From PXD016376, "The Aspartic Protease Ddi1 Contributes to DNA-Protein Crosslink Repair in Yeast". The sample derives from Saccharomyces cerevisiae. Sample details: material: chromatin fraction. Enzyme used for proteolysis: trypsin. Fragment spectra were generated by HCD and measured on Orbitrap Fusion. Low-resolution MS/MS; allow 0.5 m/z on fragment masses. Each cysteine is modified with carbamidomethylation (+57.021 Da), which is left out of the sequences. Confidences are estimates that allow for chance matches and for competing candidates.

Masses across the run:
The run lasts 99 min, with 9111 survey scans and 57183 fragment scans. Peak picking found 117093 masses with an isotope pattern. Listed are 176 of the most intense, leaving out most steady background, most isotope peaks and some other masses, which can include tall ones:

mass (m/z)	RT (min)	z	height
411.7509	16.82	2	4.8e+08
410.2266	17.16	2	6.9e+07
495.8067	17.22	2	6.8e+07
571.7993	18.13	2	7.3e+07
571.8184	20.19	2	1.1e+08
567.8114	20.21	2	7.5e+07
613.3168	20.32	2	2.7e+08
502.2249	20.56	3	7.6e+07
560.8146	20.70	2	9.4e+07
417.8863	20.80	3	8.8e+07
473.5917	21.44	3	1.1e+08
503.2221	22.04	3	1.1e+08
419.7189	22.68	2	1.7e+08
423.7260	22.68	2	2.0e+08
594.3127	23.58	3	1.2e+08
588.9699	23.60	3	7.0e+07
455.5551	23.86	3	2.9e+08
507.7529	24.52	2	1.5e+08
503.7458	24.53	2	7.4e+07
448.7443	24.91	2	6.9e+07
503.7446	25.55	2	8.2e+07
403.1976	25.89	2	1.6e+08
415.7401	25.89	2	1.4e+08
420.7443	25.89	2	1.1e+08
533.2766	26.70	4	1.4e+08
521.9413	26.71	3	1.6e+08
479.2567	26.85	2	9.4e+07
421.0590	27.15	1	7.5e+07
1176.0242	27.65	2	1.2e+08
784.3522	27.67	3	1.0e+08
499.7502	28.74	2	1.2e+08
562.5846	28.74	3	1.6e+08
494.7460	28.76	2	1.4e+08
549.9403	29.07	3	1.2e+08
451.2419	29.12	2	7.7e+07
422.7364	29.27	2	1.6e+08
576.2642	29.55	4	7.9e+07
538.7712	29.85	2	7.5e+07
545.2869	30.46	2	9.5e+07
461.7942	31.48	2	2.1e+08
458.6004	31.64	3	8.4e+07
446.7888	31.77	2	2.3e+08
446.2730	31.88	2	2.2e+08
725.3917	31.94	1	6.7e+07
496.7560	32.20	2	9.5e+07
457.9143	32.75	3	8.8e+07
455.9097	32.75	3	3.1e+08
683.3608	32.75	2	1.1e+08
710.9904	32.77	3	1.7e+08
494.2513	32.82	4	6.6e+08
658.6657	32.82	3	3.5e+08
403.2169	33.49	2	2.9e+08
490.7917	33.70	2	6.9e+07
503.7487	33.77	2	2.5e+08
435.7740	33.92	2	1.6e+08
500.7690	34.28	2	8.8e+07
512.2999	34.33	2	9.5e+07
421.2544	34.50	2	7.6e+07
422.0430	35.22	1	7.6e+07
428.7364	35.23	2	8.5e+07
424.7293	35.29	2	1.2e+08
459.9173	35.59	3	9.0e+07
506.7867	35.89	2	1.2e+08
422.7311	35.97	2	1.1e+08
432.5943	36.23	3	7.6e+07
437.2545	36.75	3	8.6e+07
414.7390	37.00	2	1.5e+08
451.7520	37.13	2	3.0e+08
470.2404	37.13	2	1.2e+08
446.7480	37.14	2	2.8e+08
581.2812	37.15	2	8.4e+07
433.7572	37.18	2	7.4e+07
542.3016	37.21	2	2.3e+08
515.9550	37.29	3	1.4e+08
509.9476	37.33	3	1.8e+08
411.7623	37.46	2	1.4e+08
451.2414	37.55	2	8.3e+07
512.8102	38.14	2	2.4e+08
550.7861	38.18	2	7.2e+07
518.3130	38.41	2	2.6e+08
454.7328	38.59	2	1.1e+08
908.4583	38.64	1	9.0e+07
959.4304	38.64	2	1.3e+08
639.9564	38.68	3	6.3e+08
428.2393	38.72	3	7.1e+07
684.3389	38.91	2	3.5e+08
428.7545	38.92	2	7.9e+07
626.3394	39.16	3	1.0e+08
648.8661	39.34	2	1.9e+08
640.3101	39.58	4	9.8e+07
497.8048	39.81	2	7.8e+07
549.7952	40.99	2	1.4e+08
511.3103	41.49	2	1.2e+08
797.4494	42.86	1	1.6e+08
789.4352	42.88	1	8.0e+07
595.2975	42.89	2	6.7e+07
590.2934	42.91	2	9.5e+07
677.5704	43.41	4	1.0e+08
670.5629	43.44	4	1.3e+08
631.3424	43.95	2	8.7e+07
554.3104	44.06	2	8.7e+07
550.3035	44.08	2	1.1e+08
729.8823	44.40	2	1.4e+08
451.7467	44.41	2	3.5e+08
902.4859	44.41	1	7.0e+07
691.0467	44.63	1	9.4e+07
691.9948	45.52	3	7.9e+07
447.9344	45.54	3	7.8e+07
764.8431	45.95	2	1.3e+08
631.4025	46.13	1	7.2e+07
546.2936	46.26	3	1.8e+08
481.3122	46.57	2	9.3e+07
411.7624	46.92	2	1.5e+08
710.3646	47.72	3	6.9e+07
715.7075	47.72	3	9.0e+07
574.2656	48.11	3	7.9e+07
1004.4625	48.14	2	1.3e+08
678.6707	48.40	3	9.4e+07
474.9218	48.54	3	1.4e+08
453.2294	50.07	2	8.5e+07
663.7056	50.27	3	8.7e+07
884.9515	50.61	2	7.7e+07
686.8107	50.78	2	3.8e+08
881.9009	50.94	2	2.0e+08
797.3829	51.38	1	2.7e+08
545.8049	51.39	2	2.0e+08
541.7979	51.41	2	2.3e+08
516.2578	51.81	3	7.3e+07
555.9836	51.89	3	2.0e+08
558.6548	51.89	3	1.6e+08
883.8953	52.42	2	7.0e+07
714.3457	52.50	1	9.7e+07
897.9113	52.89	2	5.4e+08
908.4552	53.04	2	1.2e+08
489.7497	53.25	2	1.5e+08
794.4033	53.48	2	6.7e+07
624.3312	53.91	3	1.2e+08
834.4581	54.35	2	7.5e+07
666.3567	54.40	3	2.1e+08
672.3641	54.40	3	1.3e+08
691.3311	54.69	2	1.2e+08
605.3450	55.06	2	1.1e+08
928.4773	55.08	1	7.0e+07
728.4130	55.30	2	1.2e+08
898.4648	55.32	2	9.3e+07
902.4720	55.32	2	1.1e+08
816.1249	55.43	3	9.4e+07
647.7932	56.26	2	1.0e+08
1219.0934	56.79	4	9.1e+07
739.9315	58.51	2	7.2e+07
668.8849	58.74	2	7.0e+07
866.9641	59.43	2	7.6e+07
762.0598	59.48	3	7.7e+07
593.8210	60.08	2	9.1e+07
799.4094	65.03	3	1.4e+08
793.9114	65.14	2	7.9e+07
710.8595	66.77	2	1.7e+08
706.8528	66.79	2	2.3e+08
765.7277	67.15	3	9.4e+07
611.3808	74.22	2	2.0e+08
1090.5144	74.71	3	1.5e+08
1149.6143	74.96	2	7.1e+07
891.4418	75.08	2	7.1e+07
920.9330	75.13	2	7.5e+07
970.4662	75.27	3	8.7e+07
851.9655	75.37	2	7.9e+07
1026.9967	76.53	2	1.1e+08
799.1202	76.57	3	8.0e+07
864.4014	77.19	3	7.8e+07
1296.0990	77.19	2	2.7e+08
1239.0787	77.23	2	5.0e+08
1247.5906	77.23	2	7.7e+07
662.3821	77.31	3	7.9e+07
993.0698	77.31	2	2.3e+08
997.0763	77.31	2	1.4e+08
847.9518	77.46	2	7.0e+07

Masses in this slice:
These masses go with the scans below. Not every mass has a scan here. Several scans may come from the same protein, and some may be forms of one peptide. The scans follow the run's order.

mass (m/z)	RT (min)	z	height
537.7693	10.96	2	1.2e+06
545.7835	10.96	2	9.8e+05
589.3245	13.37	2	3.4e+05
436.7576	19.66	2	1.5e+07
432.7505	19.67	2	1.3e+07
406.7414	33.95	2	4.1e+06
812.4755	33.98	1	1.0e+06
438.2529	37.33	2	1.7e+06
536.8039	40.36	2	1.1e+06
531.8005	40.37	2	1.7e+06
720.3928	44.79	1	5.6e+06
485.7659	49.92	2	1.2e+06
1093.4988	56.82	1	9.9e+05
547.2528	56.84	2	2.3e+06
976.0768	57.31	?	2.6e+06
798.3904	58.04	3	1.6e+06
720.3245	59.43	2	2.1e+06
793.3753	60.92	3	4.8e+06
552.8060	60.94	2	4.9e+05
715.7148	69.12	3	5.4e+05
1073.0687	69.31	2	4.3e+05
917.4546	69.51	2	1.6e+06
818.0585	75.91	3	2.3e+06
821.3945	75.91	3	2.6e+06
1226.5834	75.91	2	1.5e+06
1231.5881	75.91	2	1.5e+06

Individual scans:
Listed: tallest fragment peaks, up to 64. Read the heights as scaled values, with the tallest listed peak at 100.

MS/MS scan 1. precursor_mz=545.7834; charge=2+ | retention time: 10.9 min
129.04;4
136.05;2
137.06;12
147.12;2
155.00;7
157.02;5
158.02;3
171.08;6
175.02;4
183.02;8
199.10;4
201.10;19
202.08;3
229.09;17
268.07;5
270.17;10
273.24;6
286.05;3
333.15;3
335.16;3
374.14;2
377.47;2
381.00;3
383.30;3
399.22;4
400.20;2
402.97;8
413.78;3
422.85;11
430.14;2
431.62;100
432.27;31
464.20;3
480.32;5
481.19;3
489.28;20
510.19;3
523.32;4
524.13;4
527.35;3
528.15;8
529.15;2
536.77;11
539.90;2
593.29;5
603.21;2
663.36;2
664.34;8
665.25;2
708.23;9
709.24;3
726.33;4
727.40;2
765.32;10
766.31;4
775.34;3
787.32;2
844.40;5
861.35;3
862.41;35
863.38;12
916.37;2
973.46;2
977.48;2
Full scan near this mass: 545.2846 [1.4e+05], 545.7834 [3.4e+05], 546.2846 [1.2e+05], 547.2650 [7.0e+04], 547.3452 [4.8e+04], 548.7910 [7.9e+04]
Candidate: LDPTK(+8)EEDK(+8)
ID confidence: 99%
Labelled peaks:
mz,ion
137.06,y1-H2O
155.00,y1
201.10,a2
229.09,b2
270.17,y2
422.85,y7-H2O++
431.62,y7++
489.28,y8++
510.19,y4-H2O
528.15,y4
529.15,y4 13C
536.77,precursor-H2O++
664.34,y5
665.25,y5 13C
765.32,y6
766.31,y6 13C
844.40,y7-H2O
862.41,y7
863.38,y7 13C
977.48,y8

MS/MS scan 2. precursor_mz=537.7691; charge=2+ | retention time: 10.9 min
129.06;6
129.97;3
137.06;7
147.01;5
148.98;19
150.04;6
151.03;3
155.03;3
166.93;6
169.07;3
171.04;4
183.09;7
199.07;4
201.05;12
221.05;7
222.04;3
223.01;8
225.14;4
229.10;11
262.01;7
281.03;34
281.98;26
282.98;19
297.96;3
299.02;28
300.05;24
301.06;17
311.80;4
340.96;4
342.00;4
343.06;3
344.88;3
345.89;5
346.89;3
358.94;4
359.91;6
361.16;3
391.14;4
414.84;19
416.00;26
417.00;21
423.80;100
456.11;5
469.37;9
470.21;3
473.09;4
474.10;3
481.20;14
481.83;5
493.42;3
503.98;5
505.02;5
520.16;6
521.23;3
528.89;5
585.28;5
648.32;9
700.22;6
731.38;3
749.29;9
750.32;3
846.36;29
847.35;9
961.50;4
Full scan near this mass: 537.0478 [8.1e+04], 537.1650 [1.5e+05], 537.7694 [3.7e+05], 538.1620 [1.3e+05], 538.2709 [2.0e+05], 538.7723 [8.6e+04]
Relative to scan 1, the neutral mass is about 16.03 Da lighter. Shared peaks include scan 1's b2. Moved by the same mass, divided by the ion's charge: that scan's y5 to 648.32, y6 to 749.29, y7 to 846.36, y7++ to 423.80, y8 to 961.50.
Candidate: LDPTKEEDK
ID confidence: 99%
Labelled peaks:
mz,ion
129.06,y1-H2O
147.01,y1
201.05,a2
229.10,b2
262.01,y2
391.14,y3
414.84,y7-H2O++
423.80,y7++
481.20,y8++
520.16,y4
648.32,y5
731.38,y6-H2O
749.29,y6
750.32,y6 13C
846.36,y7
847.35,y7 13C
961.50,y8

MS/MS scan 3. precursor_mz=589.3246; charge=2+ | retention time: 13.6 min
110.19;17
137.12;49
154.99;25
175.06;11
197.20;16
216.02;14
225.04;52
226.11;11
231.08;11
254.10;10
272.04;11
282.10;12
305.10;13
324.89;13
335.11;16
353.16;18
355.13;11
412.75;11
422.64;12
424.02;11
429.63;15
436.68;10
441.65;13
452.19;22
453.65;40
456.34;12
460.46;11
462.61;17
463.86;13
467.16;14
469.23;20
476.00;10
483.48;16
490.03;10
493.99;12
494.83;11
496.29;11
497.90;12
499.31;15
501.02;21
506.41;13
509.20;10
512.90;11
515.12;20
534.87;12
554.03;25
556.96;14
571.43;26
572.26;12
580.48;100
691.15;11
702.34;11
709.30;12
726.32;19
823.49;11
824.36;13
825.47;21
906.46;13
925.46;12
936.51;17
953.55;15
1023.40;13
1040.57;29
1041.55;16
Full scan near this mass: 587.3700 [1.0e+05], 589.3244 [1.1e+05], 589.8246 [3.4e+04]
Candidate: HSQVGSINTVK(+8)
ID confidence: 99%
Labelled peaks:
mz,ion
137.12,y1-H2O
154.99,y1
225.04,b2
254.10,y2
335.11,b3-H2O
353.16,b3
355.13,y3
452.19,b4
469.23,y4
509.20,b5
580.48,precursor-H2O++
709.30,b7
726.32,y7
823.49,b8
825.47,y8
906.46,b9-H2O
936.51,y9-NH3
953.55,y9
1023.40,b10
1040.57,y10
1041.55,y10 13C

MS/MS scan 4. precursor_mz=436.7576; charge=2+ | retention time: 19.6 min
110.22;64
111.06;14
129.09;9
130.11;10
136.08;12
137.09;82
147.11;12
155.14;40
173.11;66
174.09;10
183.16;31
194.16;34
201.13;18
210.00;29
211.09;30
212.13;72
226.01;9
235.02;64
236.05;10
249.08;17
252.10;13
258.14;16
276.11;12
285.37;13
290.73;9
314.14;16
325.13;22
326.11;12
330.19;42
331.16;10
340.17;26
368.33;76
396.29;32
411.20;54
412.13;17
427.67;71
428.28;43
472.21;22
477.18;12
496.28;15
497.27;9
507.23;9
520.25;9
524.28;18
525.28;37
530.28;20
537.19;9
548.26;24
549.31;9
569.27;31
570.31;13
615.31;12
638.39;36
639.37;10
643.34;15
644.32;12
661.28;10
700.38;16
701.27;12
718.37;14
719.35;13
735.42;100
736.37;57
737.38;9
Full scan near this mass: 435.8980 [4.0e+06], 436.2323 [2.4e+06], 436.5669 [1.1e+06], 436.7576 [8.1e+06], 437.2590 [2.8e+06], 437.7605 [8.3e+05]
Candidate: HPLEALGK(+8)
ID confidence: 99%
Labelled peaks:
mz,ion
137.09,y1-H2O
155.14,y1
194.16,y2-H2O
212.13,y2
235.02,b2
325.13,y3
330.19,b3-H2O
368.33,y7++
396.29,y4
427.67,precursor-H2O++
477.18,b4
507.23,y5-H2O
525.28,y5
530.28,b5-H2O
548.26,b5
549.31,b5 13C
638.39,y6
639.37,y6 13C
643.34,b6-H2O
661.28,b6
700.38,b7-H2O
718.37,b7
735.42,y7
736.37,y7 13C

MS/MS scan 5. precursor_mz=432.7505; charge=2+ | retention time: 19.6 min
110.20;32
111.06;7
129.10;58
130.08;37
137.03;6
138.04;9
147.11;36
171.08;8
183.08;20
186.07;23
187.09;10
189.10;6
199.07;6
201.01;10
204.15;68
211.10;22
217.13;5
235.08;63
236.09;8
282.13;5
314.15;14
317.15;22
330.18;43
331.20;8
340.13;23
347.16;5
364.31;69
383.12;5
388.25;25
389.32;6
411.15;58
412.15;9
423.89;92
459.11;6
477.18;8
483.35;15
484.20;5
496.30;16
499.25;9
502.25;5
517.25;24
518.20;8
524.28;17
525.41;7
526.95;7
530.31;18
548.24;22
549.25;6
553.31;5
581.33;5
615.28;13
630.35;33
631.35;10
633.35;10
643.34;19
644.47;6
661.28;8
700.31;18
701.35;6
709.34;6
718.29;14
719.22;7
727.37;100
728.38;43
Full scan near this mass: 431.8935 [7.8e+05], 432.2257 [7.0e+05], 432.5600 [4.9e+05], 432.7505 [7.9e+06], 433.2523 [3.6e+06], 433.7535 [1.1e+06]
Against scan 4, this peptide measures about 8.01 Da lighter. The peaks in common include scan 4's b2, b4, b5, b6 and b7. Shifted by that mass: that scan's y1 to 147.11, y2 to 204.15, y3 to 317.15, y4 to 388.25, y5 to 517.25.
Candidate: HPLEALGK
ID confidence: 99%
Labelled peaks:
mz,ion
129.10,y1-H2O
147.11,y1
186.07,y2-H2O
204.15,y2
217.13,b2-H2O
235.08,b2
317.15,y3
330.18,b3-H2O
364.31,y7++
388.25,y4
389.32,y4 13C
423.89,precursor-H2O++
459.11,b4-H2O
477.18,b4
499.25,y5-H2O
517.25,y5
518.20,y5 13C
530.31,b5-H2O
548.24,b5
549.25,b5 13C
630.35,y6
631.35,y6 13C
633.35,a6
643.34,b6-H2O
644.47,b6-H2O 13C
661.28,b6
700.31,b7-H2O
701.35,b7-H2O 13C
709.34,y7-H2O
718.29,b7
719.22,b7 13C
727.37,y7
728.38,y7 13C

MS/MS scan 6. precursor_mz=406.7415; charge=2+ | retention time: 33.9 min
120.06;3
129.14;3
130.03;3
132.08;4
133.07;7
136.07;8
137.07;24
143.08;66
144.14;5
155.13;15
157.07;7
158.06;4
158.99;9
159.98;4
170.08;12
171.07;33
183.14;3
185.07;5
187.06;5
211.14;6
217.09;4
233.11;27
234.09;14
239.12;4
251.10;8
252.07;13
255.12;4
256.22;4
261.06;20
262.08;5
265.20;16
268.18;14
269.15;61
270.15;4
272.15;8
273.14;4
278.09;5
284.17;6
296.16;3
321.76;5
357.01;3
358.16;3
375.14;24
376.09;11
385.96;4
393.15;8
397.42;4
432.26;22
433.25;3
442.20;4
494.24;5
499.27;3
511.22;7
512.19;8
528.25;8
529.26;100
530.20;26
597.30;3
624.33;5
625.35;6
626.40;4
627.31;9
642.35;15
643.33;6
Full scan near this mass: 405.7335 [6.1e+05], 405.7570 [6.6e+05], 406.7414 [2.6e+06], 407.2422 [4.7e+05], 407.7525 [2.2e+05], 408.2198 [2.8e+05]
Candidate: GLIPYNK(+8)
ID confidence: 99%
Labelled peaks:
mz,ion
136.07,immonium Y
137.07,y1-H2O
143.08,a2
155.13,y1
171.07,b2
251.10,y2-H2O
252.07,y2-NH3
265.20,y4++
269.15,y2
284.17,b3
432.26,y3
433.25,y3 13C
529.26,y4
530.20,y4 13C
625.35,y5-NH3
642.35,y5
643.33,y5 13C

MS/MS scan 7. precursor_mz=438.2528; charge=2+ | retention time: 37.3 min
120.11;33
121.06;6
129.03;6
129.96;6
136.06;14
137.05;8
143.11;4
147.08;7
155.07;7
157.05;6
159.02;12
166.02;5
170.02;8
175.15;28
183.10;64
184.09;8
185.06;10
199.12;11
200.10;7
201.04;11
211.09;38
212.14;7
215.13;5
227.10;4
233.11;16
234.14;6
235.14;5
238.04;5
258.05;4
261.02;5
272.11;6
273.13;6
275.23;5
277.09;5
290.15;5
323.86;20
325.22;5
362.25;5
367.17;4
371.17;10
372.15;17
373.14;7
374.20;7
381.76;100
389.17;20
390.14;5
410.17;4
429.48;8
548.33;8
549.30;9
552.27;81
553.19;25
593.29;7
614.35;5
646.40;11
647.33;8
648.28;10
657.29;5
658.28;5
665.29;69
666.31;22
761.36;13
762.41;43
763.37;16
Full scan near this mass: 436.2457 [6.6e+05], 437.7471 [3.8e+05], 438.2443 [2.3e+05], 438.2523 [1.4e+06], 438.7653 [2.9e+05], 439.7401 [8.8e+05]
Candidate: IPLYVDR
ID confidence: 99%
Labelled peaks:
mz,ion
136.06,immonium Y
157.05,y1-H2O
175.15,y1
183.10,a2
211.09,b2
272.11,y2-H2O
273.13,y2-NH3
290.15,y2
371.17,y3-H2O
372.15,y3-NH3
381.76,y6++
389.17,y3
390.14,y3 13C
552.27,y4
553.19,y4 13C
648.28,y5-NH3
665.29,y5
666.31,y5 13C
762.41,y6
763.37,y6 13C

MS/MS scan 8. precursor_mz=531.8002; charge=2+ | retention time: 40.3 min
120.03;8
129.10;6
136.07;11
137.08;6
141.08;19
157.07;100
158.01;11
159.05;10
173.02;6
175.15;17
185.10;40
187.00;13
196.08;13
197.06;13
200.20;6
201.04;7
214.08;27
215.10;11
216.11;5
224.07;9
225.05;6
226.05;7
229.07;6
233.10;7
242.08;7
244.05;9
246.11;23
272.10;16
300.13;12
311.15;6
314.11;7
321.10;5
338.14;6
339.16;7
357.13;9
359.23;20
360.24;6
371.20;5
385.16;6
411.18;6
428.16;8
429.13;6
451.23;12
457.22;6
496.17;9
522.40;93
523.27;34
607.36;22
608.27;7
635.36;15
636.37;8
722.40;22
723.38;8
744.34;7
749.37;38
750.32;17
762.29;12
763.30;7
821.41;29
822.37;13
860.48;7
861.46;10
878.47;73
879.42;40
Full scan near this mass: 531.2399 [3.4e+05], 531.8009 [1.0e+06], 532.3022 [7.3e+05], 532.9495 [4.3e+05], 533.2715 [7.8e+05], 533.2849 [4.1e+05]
Candidate: AIENIYIAR
ID confidence: 99%
Labelled peaks:
mz,ion
136.07,immonium Y
157.07,a2
175.15,y1
185.10,b2
229.07,y2-NH3
246.11,y2
314.11,b3
359.23,y3
360.24,y3 13C
411.18,b4-NH3
428.16,b4
496.17,y8++
522.40,y4
635.36,y5
636.37,y5 13C
749.37,y6
750.32,y6 13C
861.46,y7-NH3
878.47,y7
879.42,y7 13C

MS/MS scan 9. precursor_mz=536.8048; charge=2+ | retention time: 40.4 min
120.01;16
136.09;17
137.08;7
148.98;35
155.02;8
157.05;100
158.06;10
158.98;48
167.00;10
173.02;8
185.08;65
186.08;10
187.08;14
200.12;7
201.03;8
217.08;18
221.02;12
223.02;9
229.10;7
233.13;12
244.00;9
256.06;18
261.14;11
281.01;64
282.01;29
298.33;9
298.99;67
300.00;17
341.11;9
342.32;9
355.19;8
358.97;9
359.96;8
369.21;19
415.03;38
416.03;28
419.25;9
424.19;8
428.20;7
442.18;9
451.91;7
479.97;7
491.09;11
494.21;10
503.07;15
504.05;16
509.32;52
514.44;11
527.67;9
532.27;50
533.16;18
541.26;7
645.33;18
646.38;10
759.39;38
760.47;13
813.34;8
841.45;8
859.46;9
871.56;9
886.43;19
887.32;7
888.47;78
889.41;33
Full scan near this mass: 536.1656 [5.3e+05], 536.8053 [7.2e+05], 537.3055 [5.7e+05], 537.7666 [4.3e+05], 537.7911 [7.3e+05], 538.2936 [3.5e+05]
Against scan 8, this peptide measures about 10.01 Da heavier. Shared peaks include that scan's b4. Moved by the same mass: scan 8's y2 to 256.06, y3 to 369.21, y4 to 532.27, y5 to 645.33, y6 to 759.39.
Candidate: AIENIYIAR(+10)
ID confidence: 99%
Labelled peaks:
mz,ion
136.09,immonium Y
157.05,a2
167.00,b2-H2O or y1-H2O
185.08,y1 or b2
256.06,y2
369.21,y3
428.20,b4
527.67,precursor-H2O++
532.27,y4
533.16,y4 13C
541.26,b5
645.33,y5
646.38,y5 13C
759.39,y6
760.47,y6 13C
888.47,y7
889.41,y7 13C

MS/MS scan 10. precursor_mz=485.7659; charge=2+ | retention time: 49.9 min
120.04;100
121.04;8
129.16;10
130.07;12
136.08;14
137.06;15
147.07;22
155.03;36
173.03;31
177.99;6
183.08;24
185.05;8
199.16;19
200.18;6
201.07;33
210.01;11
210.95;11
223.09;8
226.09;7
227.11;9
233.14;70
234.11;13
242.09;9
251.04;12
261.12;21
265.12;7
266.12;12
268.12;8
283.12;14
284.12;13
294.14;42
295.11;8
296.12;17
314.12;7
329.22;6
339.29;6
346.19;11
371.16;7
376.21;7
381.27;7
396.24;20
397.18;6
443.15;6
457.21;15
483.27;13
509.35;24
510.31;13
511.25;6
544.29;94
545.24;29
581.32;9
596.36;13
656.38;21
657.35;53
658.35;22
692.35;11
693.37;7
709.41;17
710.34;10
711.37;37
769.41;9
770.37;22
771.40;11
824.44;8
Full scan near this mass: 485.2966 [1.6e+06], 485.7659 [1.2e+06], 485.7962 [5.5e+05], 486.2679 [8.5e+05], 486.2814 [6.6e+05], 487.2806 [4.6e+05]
Candidate: EALISYFK
ID confidence: 99%
Labelled peaks:
mz,ion
120.04,immonium F
129.16,y1-H2O
130.07,y1-NH3
136.08,immonium Y
147.07,y1
173.03,a2
183.08,b2-H2O
201.07,b2
294.14,y2
296.12,b3-H2O
314.12,b3
329.22,y5++
457.21,y3
544.29,y4
545.24,y4 13C
657.35,y5
658.35,y5 13C
770.37,y6
771.40,y6 13C

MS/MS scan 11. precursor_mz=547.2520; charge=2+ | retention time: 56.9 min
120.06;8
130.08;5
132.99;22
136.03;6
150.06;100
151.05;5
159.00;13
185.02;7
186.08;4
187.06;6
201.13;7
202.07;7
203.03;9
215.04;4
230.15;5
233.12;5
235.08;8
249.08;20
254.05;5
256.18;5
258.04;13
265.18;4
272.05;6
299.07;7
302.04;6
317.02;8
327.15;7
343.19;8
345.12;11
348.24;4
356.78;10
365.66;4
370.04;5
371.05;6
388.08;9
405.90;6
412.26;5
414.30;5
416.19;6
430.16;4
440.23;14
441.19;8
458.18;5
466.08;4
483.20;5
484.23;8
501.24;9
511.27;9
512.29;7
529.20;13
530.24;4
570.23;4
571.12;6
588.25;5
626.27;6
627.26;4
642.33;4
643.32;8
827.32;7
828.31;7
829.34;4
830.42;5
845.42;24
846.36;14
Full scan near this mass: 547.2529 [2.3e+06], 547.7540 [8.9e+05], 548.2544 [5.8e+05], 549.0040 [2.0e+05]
Candidate: WASLANSDVM
ID confidence: 99%
Labelled peaks:
mz,ion
132.99,y1-NH3
150.06,y1
230.15,a2
249.08,y2
258.04,b2
317.02,a3
327.15,b3-H2O
345.12,b3
430.16,a4
440.23,b4-H2O
458.18,b4
501.24,a5
511.27,b5-H2O
529.20,b5
530.24,b5 13C
626.27,b6-NH3
643.32,b6
827.32,b8-H2O
845.42,b8
846.36,b8 13C

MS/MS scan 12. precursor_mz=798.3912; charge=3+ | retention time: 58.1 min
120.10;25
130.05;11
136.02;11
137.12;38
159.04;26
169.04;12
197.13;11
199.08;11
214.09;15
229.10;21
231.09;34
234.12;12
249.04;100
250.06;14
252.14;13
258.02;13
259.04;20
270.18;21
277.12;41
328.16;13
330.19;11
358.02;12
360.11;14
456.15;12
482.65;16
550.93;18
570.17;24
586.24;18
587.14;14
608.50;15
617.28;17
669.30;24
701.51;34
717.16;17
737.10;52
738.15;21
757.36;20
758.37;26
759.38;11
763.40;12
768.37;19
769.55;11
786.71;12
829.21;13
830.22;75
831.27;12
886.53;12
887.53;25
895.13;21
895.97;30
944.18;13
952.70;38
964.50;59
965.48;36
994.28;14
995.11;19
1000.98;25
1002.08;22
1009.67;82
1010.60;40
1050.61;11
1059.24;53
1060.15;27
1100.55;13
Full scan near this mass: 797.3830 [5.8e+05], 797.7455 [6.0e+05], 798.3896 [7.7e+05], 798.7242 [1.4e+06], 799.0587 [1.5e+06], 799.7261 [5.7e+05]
Candidate: EFVNNMWAWDK(+8)PVVVNGEDK(+8)
ID confidence: 99%
Labelled peaks:
mz,ion
120.10,immonium F
137.12,y1-H2O
159.04,immonium W
249.04,a2
252.14,y2-H2O
259.04,b2-H2O
270.18,y2
277.12,b2
456.15,y4
550.93,y10++
570.17,y5
586.24,b5-H2O
608.50,y11++
669.30,y6
701.51,y12++
737.10,y13++
768.37,y7
769.55,y7 13C
830.22,y14++
952.70,y16++
964.50,y9
965.48,y9 13C
1009.67,y17++
1059.24,y18++
1100.55,y10

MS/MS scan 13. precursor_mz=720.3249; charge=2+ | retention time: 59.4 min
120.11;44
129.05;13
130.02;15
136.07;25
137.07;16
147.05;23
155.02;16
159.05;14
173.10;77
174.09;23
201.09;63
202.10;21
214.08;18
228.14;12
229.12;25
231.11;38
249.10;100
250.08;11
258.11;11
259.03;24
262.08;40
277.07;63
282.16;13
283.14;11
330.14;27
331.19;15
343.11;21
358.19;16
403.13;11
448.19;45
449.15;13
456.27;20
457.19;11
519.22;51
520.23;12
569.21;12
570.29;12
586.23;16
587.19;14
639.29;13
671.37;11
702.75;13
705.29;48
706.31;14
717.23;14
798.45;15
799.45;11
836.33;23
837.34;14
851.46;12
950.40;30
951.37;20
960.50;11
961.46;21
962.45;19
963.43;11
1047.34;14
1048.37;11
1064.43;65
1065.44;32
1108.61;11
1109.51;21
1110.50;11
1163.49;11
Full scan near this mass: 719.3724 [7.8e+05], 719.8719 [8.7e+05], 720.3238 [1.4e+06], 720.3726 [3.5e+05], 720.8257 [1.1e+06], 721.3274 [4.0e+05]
Candidate: EFVNNMWAWDK
ID confidence: 99%
Labelled peaks:
mz,ion
120.11,immonium F
129.05,y1-H2O
130.02,y1-NH3
147.05,y1
159.05,immonium W
249.10,a2
259.03,b2-H2O
262.08,y2
277.07,b2
358.19,b3-H2O
448.19,y3
449.15,y3 13C
519.22,y4
520.23,y4 13C
586.23,b5-H2O
705.29,y5
706.31,y5 13C
717.23,b6-H2O
836.33,y6
837.34,y6 13C
950.40,y7
951.37,y7 13C
1064.43,y8
1065.44,y8 13C
1163.49,y9

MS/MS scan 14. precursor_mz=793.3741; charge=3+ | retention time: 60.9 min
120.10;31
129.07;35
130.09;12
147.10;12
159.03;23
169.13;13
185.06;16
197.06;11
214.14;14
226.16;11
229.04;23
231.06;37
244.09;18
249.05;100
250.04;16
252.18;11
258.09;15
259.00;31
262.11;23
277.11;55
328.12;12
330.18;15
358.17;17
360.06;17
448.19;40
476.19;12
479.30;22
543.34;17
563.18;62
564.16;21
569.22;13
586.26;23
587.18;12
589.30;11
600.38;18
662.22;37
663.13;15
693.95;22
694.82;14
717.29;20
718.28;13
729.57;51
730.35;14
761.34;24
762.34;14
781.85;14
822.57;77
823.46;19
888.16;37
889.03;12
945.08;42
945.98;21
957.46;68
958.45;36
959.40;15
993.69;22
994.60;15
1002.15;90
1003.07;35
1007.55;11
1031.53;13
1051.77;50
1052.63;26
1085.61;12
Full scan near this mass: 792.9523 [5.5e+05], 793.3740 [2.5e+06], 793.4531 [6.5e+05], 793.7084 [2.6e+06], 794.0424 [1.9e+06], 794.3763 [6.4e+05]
Compared with scan 12, the neutral mass is about 15.05 Da lighter. The peaks in common include that scan's b2. Shifted by that mass, divided by the ion's charge: that scan's y10 to 1085.61, y10++ to 543.34, y12++ to 693.95, y13++ to 729.57, y14++ to 822.57.
Candidate: EFVNNMWAWDKPVVVN(deam)GEDK
ID confidence: 99%
Labelled peaks:
mz,ion
120.10,immonium F
129.07,y1-H2O
147.10,y1
159.03,immonium W
244.09,y2-H2O
249.05,a2
262.11,y2
277.11,b2
358.17,b3-H2O
448.19,y4
479.30,y9++
543.34,y10++
563.18,y5
564.16,y5 13C
586.26,b5-H2O
662.22,y6
663.13,y6 13C
693.95,y12++
717.29,b6-H2O
729.57,y13++
761.34,y7
762.34,y7 13C
822.57,y14++
888.16,y15++
945.08,y16++
957.46,y9
958.45,y9 13C
1002.15,y17++
1051.77,y18++
1085.61,y10

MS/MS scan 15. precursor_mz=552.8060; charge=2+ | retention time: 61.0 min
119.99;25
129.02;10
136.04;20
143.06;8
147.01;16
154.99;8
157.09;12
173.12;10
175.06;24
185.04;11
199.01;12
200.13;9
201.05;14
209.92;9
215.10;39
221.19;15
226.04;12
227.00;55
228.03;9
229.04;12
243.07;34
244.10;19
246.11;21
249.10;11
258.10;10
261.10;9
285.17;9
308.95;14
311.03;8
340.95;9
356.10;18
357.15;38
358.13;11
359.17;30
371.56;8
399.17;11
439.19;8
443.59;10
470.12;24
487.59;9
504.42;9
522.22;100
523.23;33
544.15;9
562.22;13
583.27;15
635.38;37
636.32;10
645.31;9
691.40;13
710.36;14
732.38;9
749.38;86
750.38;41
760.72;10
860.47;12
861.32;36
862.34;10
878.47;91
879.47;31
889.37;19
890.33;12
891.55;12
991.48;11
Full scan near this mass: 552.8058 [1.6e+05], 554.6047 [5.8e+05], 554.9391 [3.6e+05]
Compared with scan 8, this peptide measures about 42.01 Da heavier. Recurring here: scan 8's y1, y2, y3, y4, y5, y6 and y7. Shifted by that mass: scan 8's b2 to 227.00, b3 to 356.10, b4 to 470.12.
Candidate: (ac)-AIENIYIAR
ID confidence: 99%
Labelled peaks:
mz,ion
136.04,immonium Y
157.09,y1-H2O
175.06,y1
199.01,a2
227.00,b2
229.04,y2-NH3
246.11,y2
356.10,b3
359.17,y3
470.12,b4
522.22,y4
523.23,y4 13C
583.27,b5
635.38,y5
636.32,y5 13C
732.38,y6-NH3
749.38,y6
750.38,y6 13C
878.47,y7
879.47,y7 13C
991.48,y8

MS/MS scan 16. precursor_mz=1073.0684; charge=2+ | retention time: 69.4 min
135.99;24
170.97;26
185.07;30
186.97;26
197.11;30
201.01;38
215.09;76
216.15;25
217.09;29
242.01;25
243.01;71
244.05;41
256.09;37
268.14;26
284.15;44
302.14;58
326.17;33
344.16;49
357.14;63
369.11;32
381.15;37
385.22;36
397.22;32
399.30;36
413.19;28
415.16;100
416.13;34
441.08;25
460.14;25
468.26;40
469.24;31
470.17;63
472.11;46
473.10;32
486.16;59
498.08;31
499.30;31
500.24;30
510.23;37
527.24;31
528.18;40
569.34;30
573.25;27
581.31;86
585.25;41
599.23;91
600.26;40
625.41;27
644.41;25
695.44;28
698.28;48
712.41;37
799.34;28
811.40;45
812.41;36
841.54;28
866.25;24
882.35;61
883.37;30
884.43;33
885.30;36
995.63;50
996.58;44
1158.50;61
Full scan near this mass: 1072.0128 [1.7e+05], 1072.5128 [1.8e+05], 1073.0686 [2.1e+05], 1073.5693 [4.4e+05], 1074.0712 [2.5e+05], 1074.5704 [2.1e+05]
Candidate: LTEALAIQFYLANQVADEK(+8)
ID confidence: 99%
Labelled peaks:
mz,ion
135.99,immonium Y
186.97,a2
197.11,b2-H2O
215.09,b2
284.15,y2
344.16,b3
415.16,b4
416.13,b4 13C
470.17,y4
510.23,b5-H2O
528.18,b5
569.34,y5
581.31,b6-H2O
599.23,b6
600.26,b6 13C
644.41,y11-H2O++
712.41,b7
811.40,y7
866.25,y15++
882.35,y8
883.37,y8 13C
995.63,y9
1158.50,y10

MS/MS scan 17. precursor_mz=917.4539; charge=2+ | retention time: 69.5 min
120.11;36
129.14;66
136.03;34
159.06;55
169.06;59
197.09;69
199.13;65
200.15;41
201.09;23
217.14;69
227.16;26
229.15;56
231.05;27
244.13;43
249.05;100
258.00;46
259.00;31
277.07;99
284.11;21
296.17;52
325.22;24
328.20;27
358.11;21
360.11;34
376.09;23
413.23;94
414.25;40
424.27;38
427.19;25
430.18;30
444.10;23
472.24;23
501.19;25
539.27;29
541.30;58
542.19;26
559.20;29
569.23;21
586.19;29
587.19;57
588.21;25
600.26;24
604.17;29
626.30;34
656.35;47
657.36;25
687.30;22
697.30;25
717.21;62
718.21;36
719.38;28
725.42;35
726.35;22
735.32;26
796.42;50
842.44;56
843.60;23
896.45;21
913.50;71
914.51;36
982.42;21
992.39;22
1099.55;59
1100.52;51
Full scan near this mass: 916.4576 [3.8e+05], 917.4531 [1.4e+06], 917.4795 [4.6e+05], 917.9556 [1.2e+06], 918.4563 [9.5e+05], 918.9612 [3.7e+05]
Compared with scan 13, this peptide measures about 394.26 Da heavier. Recurring here: scan 13's b2. Shifted by that mass: that scan's y1 to 541.30 (y5 here), y2 to 656.35 (y6 here), y3 to 842.44 (y7 here), y4 to 913.50 (y8 here), y5 to 1099.55 (y9 here).
Candidate: EFVNNMWAWDKPVVV
ID confidence: 99%
Labelled peaks:
mz,ion
120.11,immonium F
159.06,immonium W
199.13,y2-H2O
217.14,y2
249.05,a2
277.07,b2
358.11,b3-H2O
376.09,b3
413.23,y4
472.24,b4-H2O
541.30,y5
542.19,y5 13C
586.19,b5-H2O
587.19,b5-NH3
588.21,b5-NH3 13C
604.17,b5
656.35,y6
657.36,y6 13C
717.21,b6-H2O
718.21,b6-H2O 13C
735.32,b6
842.44,y7
843.60,y7 13C
896.45,y8-NH3
913.50,y8
914.51,y8 13C
992.39,b8
1099.55,y9
1100.52,y9 13C

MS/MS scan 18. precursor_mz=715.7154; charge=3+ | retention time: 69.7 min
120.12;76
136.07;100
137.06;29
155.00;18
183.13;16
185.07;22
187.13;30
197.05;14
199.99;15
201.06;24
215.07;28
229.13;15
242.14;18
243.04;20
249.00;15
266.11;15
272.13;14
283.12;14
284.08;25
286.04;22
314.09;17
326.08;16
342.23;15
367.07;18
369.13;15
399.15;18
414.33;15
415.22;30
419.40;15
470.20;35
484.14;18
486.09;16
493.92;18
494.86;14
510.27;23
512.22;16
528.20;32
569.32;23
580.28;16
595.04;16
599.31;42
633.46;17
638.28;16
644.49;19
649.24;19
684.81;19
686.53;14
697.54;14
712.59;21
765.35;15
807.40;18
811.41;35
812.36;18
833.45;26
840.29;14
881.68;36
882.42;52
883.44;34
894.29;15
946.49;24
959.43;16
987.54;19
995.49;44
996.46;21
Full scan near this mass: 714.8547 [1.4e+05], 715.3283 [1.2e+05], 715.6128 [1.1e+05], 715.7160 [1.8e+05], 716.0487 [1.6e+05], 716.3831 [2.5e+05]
The same neutral mass as scan 16, at another charge and at about the same time. Shared peaks include scan 16's b5, b6, y2, y4, y5, y7, y8 and y9.
Candidate: LTEALAIQFYLANQVADEK(+8)
ID confidence: 99%
Labelled peaks:
mz,ion
120.12,immonium F
136.07,immonium Y
155.00,y1
187.13,a2
197.05,b2-H2O
215.07,b2
266.11,y2-H2O
284.08,y2
399.15,y3
415.22,b4
470.20,y4
510.27,b5-H2O
528.20,b5
569.32,y5
580.28,y10++
599.31,b6
811.41,y7
812.36,y7 13C
882.42,y8
883.44,y8 13C
987.54,b9
995.49,y9
996.46,y9 13C

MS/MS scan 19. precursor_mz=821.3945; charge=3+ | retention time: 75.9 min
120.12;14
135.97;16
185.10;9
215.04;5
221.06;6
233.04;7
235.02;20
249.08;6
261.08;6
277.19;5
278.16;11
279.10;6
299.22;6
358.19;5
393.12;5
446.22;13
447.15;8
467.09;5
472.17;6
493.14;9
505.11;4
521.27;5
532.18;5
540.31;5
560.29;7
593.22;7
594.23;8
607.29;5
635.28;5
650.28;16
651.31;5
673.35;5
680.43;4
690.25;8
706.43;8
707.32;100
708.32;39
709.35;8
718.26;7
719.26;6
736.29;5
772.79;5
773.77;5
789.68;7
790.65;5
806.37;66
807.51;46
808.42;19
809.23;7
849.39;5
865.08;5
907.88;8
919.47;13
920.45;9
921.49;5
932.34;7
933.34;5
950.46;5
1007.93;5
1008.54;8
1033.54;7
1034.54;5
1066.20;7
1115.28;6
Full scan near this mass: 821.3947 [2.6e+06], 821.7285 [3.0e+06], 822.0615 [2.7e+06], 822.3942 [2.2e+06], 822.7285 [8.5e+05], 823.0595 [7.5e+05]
Candidate: YNDELTLTFMSNNLVGGFFNR(+10)
ID confidence: 99%
Labelled peaks:
mz,ion
120.12,immonium F
135.97,immonium Y
185.10,y1
261.08,b2-NH3
278.16,b2
299.22,y2
393.12,b3
446.22,y3
505.11,b4-NH3
593.22,y4
607.29,a5
635.28,b5
650.28,y5
651.31,y5 13C
707.32,y6
708.32,y6 13C
718.26,b6-H2O
736.29,b6
806.37,y7
849.39,b7
919.47,y8
920.45,y8 13C
950.46,b8
1033.54,y9
1034.54,y9 13C

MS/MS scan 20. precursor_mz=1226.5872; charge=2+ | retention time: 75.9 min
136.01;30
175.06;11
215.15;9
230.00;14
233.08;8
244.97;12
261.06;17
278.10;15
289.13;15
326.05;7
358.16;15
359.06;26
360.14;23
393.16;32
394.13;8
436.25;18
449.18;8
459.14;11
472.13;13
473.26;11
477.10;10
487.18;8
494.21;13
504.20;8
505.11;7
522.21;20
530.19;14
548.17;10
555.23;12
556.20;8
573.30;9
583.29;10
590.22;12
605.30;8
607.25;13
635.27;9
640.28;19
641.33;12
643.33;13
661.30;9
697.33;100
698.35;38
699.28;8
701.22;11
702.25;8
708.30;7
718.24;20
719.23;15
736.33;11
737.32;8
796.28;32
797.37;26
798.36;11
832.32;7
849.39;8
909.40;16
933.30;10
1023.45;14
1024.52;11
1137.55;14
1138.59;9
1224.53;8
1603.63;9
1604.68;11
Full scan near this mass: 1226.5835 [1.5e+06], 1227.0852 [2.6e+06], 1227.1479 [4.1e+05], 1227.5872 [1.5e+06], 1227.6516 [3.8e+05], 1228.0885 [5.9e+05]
Against scan 19, the neutral mass is about 10.00 Da lighter. Shared peaks include scan 19's b2, b3, b5, b6 and b7. Shifted by that mass: that scan's y1 to 175.06, y2 to 289.13, y3 to 436.25, y4 to 583.29, y5 to 640.28.
Candidate: YNDELTLTFMSNNLVGGFFNR
ID confidence: 99%
Labelled peaks:
mz,ion
175.06,y1
261.06,b2-NH3
278.10,b2
289.13,y2
393.16,b3
394.13,b3 13C
436.25,y3
494.21,a4
504.20,b4-H2O
522.21,b4
583.29,y4
607.25,a5
635.27,b5
640.28,y5
697.33,y6
698.35,y6 13C
708.30,a6
718.24,b6-H2O
736.33,b6
796.28,y7
832.32,b7-NH3
849.39,b7
909.40,y8 or y16++
933.30,b8-NH3
1023.45,y9
1024.52,y9 13C
1137.55,y10
1138.59,y10 13C
1224.53,y11
1603.63,y14
1604.68,y14 13C

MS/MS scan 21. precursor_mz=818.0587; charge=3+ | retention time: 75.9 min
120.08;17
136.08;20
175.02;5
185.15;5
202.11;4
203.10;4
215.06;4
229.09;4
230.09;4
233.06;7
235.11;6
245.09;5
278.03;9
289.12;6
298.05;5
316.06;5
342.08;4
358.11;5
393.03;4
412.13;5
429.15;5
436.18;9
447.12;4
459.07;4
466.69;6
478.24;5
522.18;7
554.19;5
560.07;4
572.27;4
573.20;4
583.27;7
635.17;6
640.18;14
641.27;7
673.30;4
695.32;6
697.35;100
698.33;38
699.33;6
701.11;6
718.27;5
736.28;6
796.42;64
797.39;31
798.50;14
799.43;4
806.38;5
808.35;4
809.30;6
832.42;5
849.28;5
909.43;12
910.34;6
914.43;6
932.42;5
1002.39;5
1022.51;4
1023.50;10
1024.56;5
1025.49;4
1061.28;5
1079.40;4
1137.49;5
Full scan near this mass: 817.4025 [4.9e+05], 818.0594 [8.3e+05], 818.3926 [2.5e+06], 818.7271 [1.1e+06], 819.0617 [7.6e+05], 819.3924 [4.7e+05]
The same neutral mass as scan 20, in a different charge state and at about the same time. Shared peaks include scan 20's y2, y3, y4, y5, y6, y7, y9 and y10.
Candidate: YNDELTLTFMSNNLVGGFFNR
ID confidence: 99%
Labelled peaks:
mz,ion
120.08,immonium F
136.08,immonium Y
175.02,y1
278.03,b2
289.12,y2
393.03,b3
436.18,y3
522.18,b4
583.27,y4
635.17,b5
640.18,y5
641.27,y5 13C
697.35,y6
698.33,y6 13C
718.27,b6-H2O
736.28,b6
796.42,y7
797.39,y7 13C
849.28,b7
909.43,y8
910.34,y8 13C
932.42,b8-H2O
1023.50,y9
1024.56,y9 13C
1137.49,y10

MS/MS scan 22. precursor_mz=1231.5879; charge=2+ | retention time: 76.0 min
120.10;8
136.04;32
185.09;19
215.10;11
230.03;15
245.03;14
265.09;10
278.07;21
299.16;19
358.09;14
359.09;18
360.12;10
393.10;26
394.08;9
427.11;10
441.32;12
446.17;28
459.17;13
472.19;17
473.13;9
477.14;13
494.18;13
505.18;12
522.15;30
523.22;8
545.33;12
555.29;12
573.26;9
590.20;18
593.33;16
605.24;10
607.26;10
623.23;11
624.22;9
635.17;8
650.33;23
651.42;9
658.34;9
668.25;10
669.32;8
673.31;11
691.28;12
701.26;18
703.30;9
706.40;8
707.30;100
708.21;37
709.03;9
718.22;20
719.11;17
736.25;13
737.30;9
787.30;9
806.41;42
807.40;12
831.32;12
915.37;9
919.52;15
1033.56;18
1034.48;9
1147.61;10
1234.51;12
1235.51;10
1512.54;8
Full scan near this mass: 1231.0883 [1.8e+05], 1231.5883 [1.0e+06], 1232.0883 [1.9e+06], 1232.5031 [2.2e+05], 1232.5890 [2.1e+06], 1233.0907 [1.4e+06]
The same neutral mass as scan 19, in a different charge state and at about the same time. Recurring here: scan 19's y2, y3, y4, y5, y6, y7, y8 and y9.
Candidate: YNDELTLTFMSNNLVGGFFNR(+10)
ID confidence: 99%
Labelled peaks:
mz,ion
120.10,immonium F
185.09,y1
278.07,b2
299.16,y2
393.10,b3
394.08,b3 13C
446.17,y3
494.18,a4
505.18,b4-NH3
522.15,b4
523.22,b4 13C
593.33,y4
607.26,a5
635.17,b5
650.33,y5
651.42,y5 13C
707.30,y6
708.21,y6 13C
718.22,b6-H2O
736.25,b6
806.41,y7
831.32,b7-H2O
919.52,y8
1033.56,y9
1034.48,y9 13C
1147.61,y10
1234.51,y11
1235.51,y11 13C
1512.54,y13

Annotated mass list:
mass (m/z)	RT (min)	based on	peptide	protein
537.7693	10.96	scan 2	LDPTKEEDK	TEF4
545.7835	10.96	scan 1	LDPTK(+8)EEDK(+8)	TEF4
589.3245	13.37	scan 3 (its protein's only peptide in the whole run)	HSQVGSINTVK(+8)	ENB1 (rests on one peptide)
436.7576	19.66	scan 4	HPLEALGK(+8)	TEF4
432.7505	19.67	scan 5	HPLEALGK	TEF4
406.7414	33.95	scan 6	GLIPYNK(+8)	TEF4
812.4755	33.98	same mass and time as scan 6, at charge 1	GLIPYNK(+8)	TEF4
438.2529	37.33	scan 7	IPLYVDR	YNL108C
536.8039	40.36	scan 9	AIENIYIAR(+10)	YNL108C
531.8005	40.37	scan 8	AIENIYIAR	YNL108C
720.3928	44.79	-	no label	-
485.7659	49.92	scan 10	EALISYFK	TEF4
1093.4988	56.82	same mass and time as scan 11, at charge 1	WASLANSDVM	TEF4
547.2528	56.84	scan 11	WASLANSDVM	TEF4
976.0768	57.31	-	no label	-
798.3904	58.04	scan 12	EFVNNMWAWDK(+8)PVVVNGEDK(+8)	TEF4
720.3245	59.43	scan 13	EFVNNMWAWDK	TEF4
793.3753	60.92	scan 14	EFVNNMWAWDKPVVVN(deam)GEDK	TEF4
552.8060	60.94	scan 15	(ac)-AIENIYIAR	YNL108C
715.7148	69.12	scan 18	LTEALAIQFYLANQVADEK(+8)	TEF4
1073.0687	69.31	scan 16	LTEALAIQFYLANQVADEK(+8)	TEF4
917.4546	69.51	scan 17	EFVNNMWAWDKPVVV	TEF4
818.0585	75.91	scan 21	YNDELTLTFMSNNLVGGFFNR	TEF4 (or a close relative)
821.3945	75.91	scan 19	YNDELTLTFMSNNLVGGFFNR(+10)	TEF4 (or a close relative)
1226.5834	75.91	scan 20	YNDELTLTFMSNNLVGGFFNR	TEF4 (or a close relative)
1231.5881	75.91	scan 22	YNDELTLTFMSNNLVGGFFNR(+10)	TEF4 (or a close relative)

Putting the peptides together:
- Scans 1, 2, 4, 5, 6, 10, 11, 12, 13, 14, 16, 17, 18, 19, 20, 21 and 22: 10 peptides of Elongation factor 1-gamma 2 (TEF4, P36008). These scans cover residues 18-25, 59-77, 96-105, 117-123, 253-260, 303-323 and 375-403 of its 412 residues. 1 of the peptides could also come from a close relative.
- Scans 7, 8, 9 and 15: 2 peptides of Uncharacterized protein YNL108C (YNL108C, P53929). These scans cover residues 2-10 and 82-88 of its 270 residues.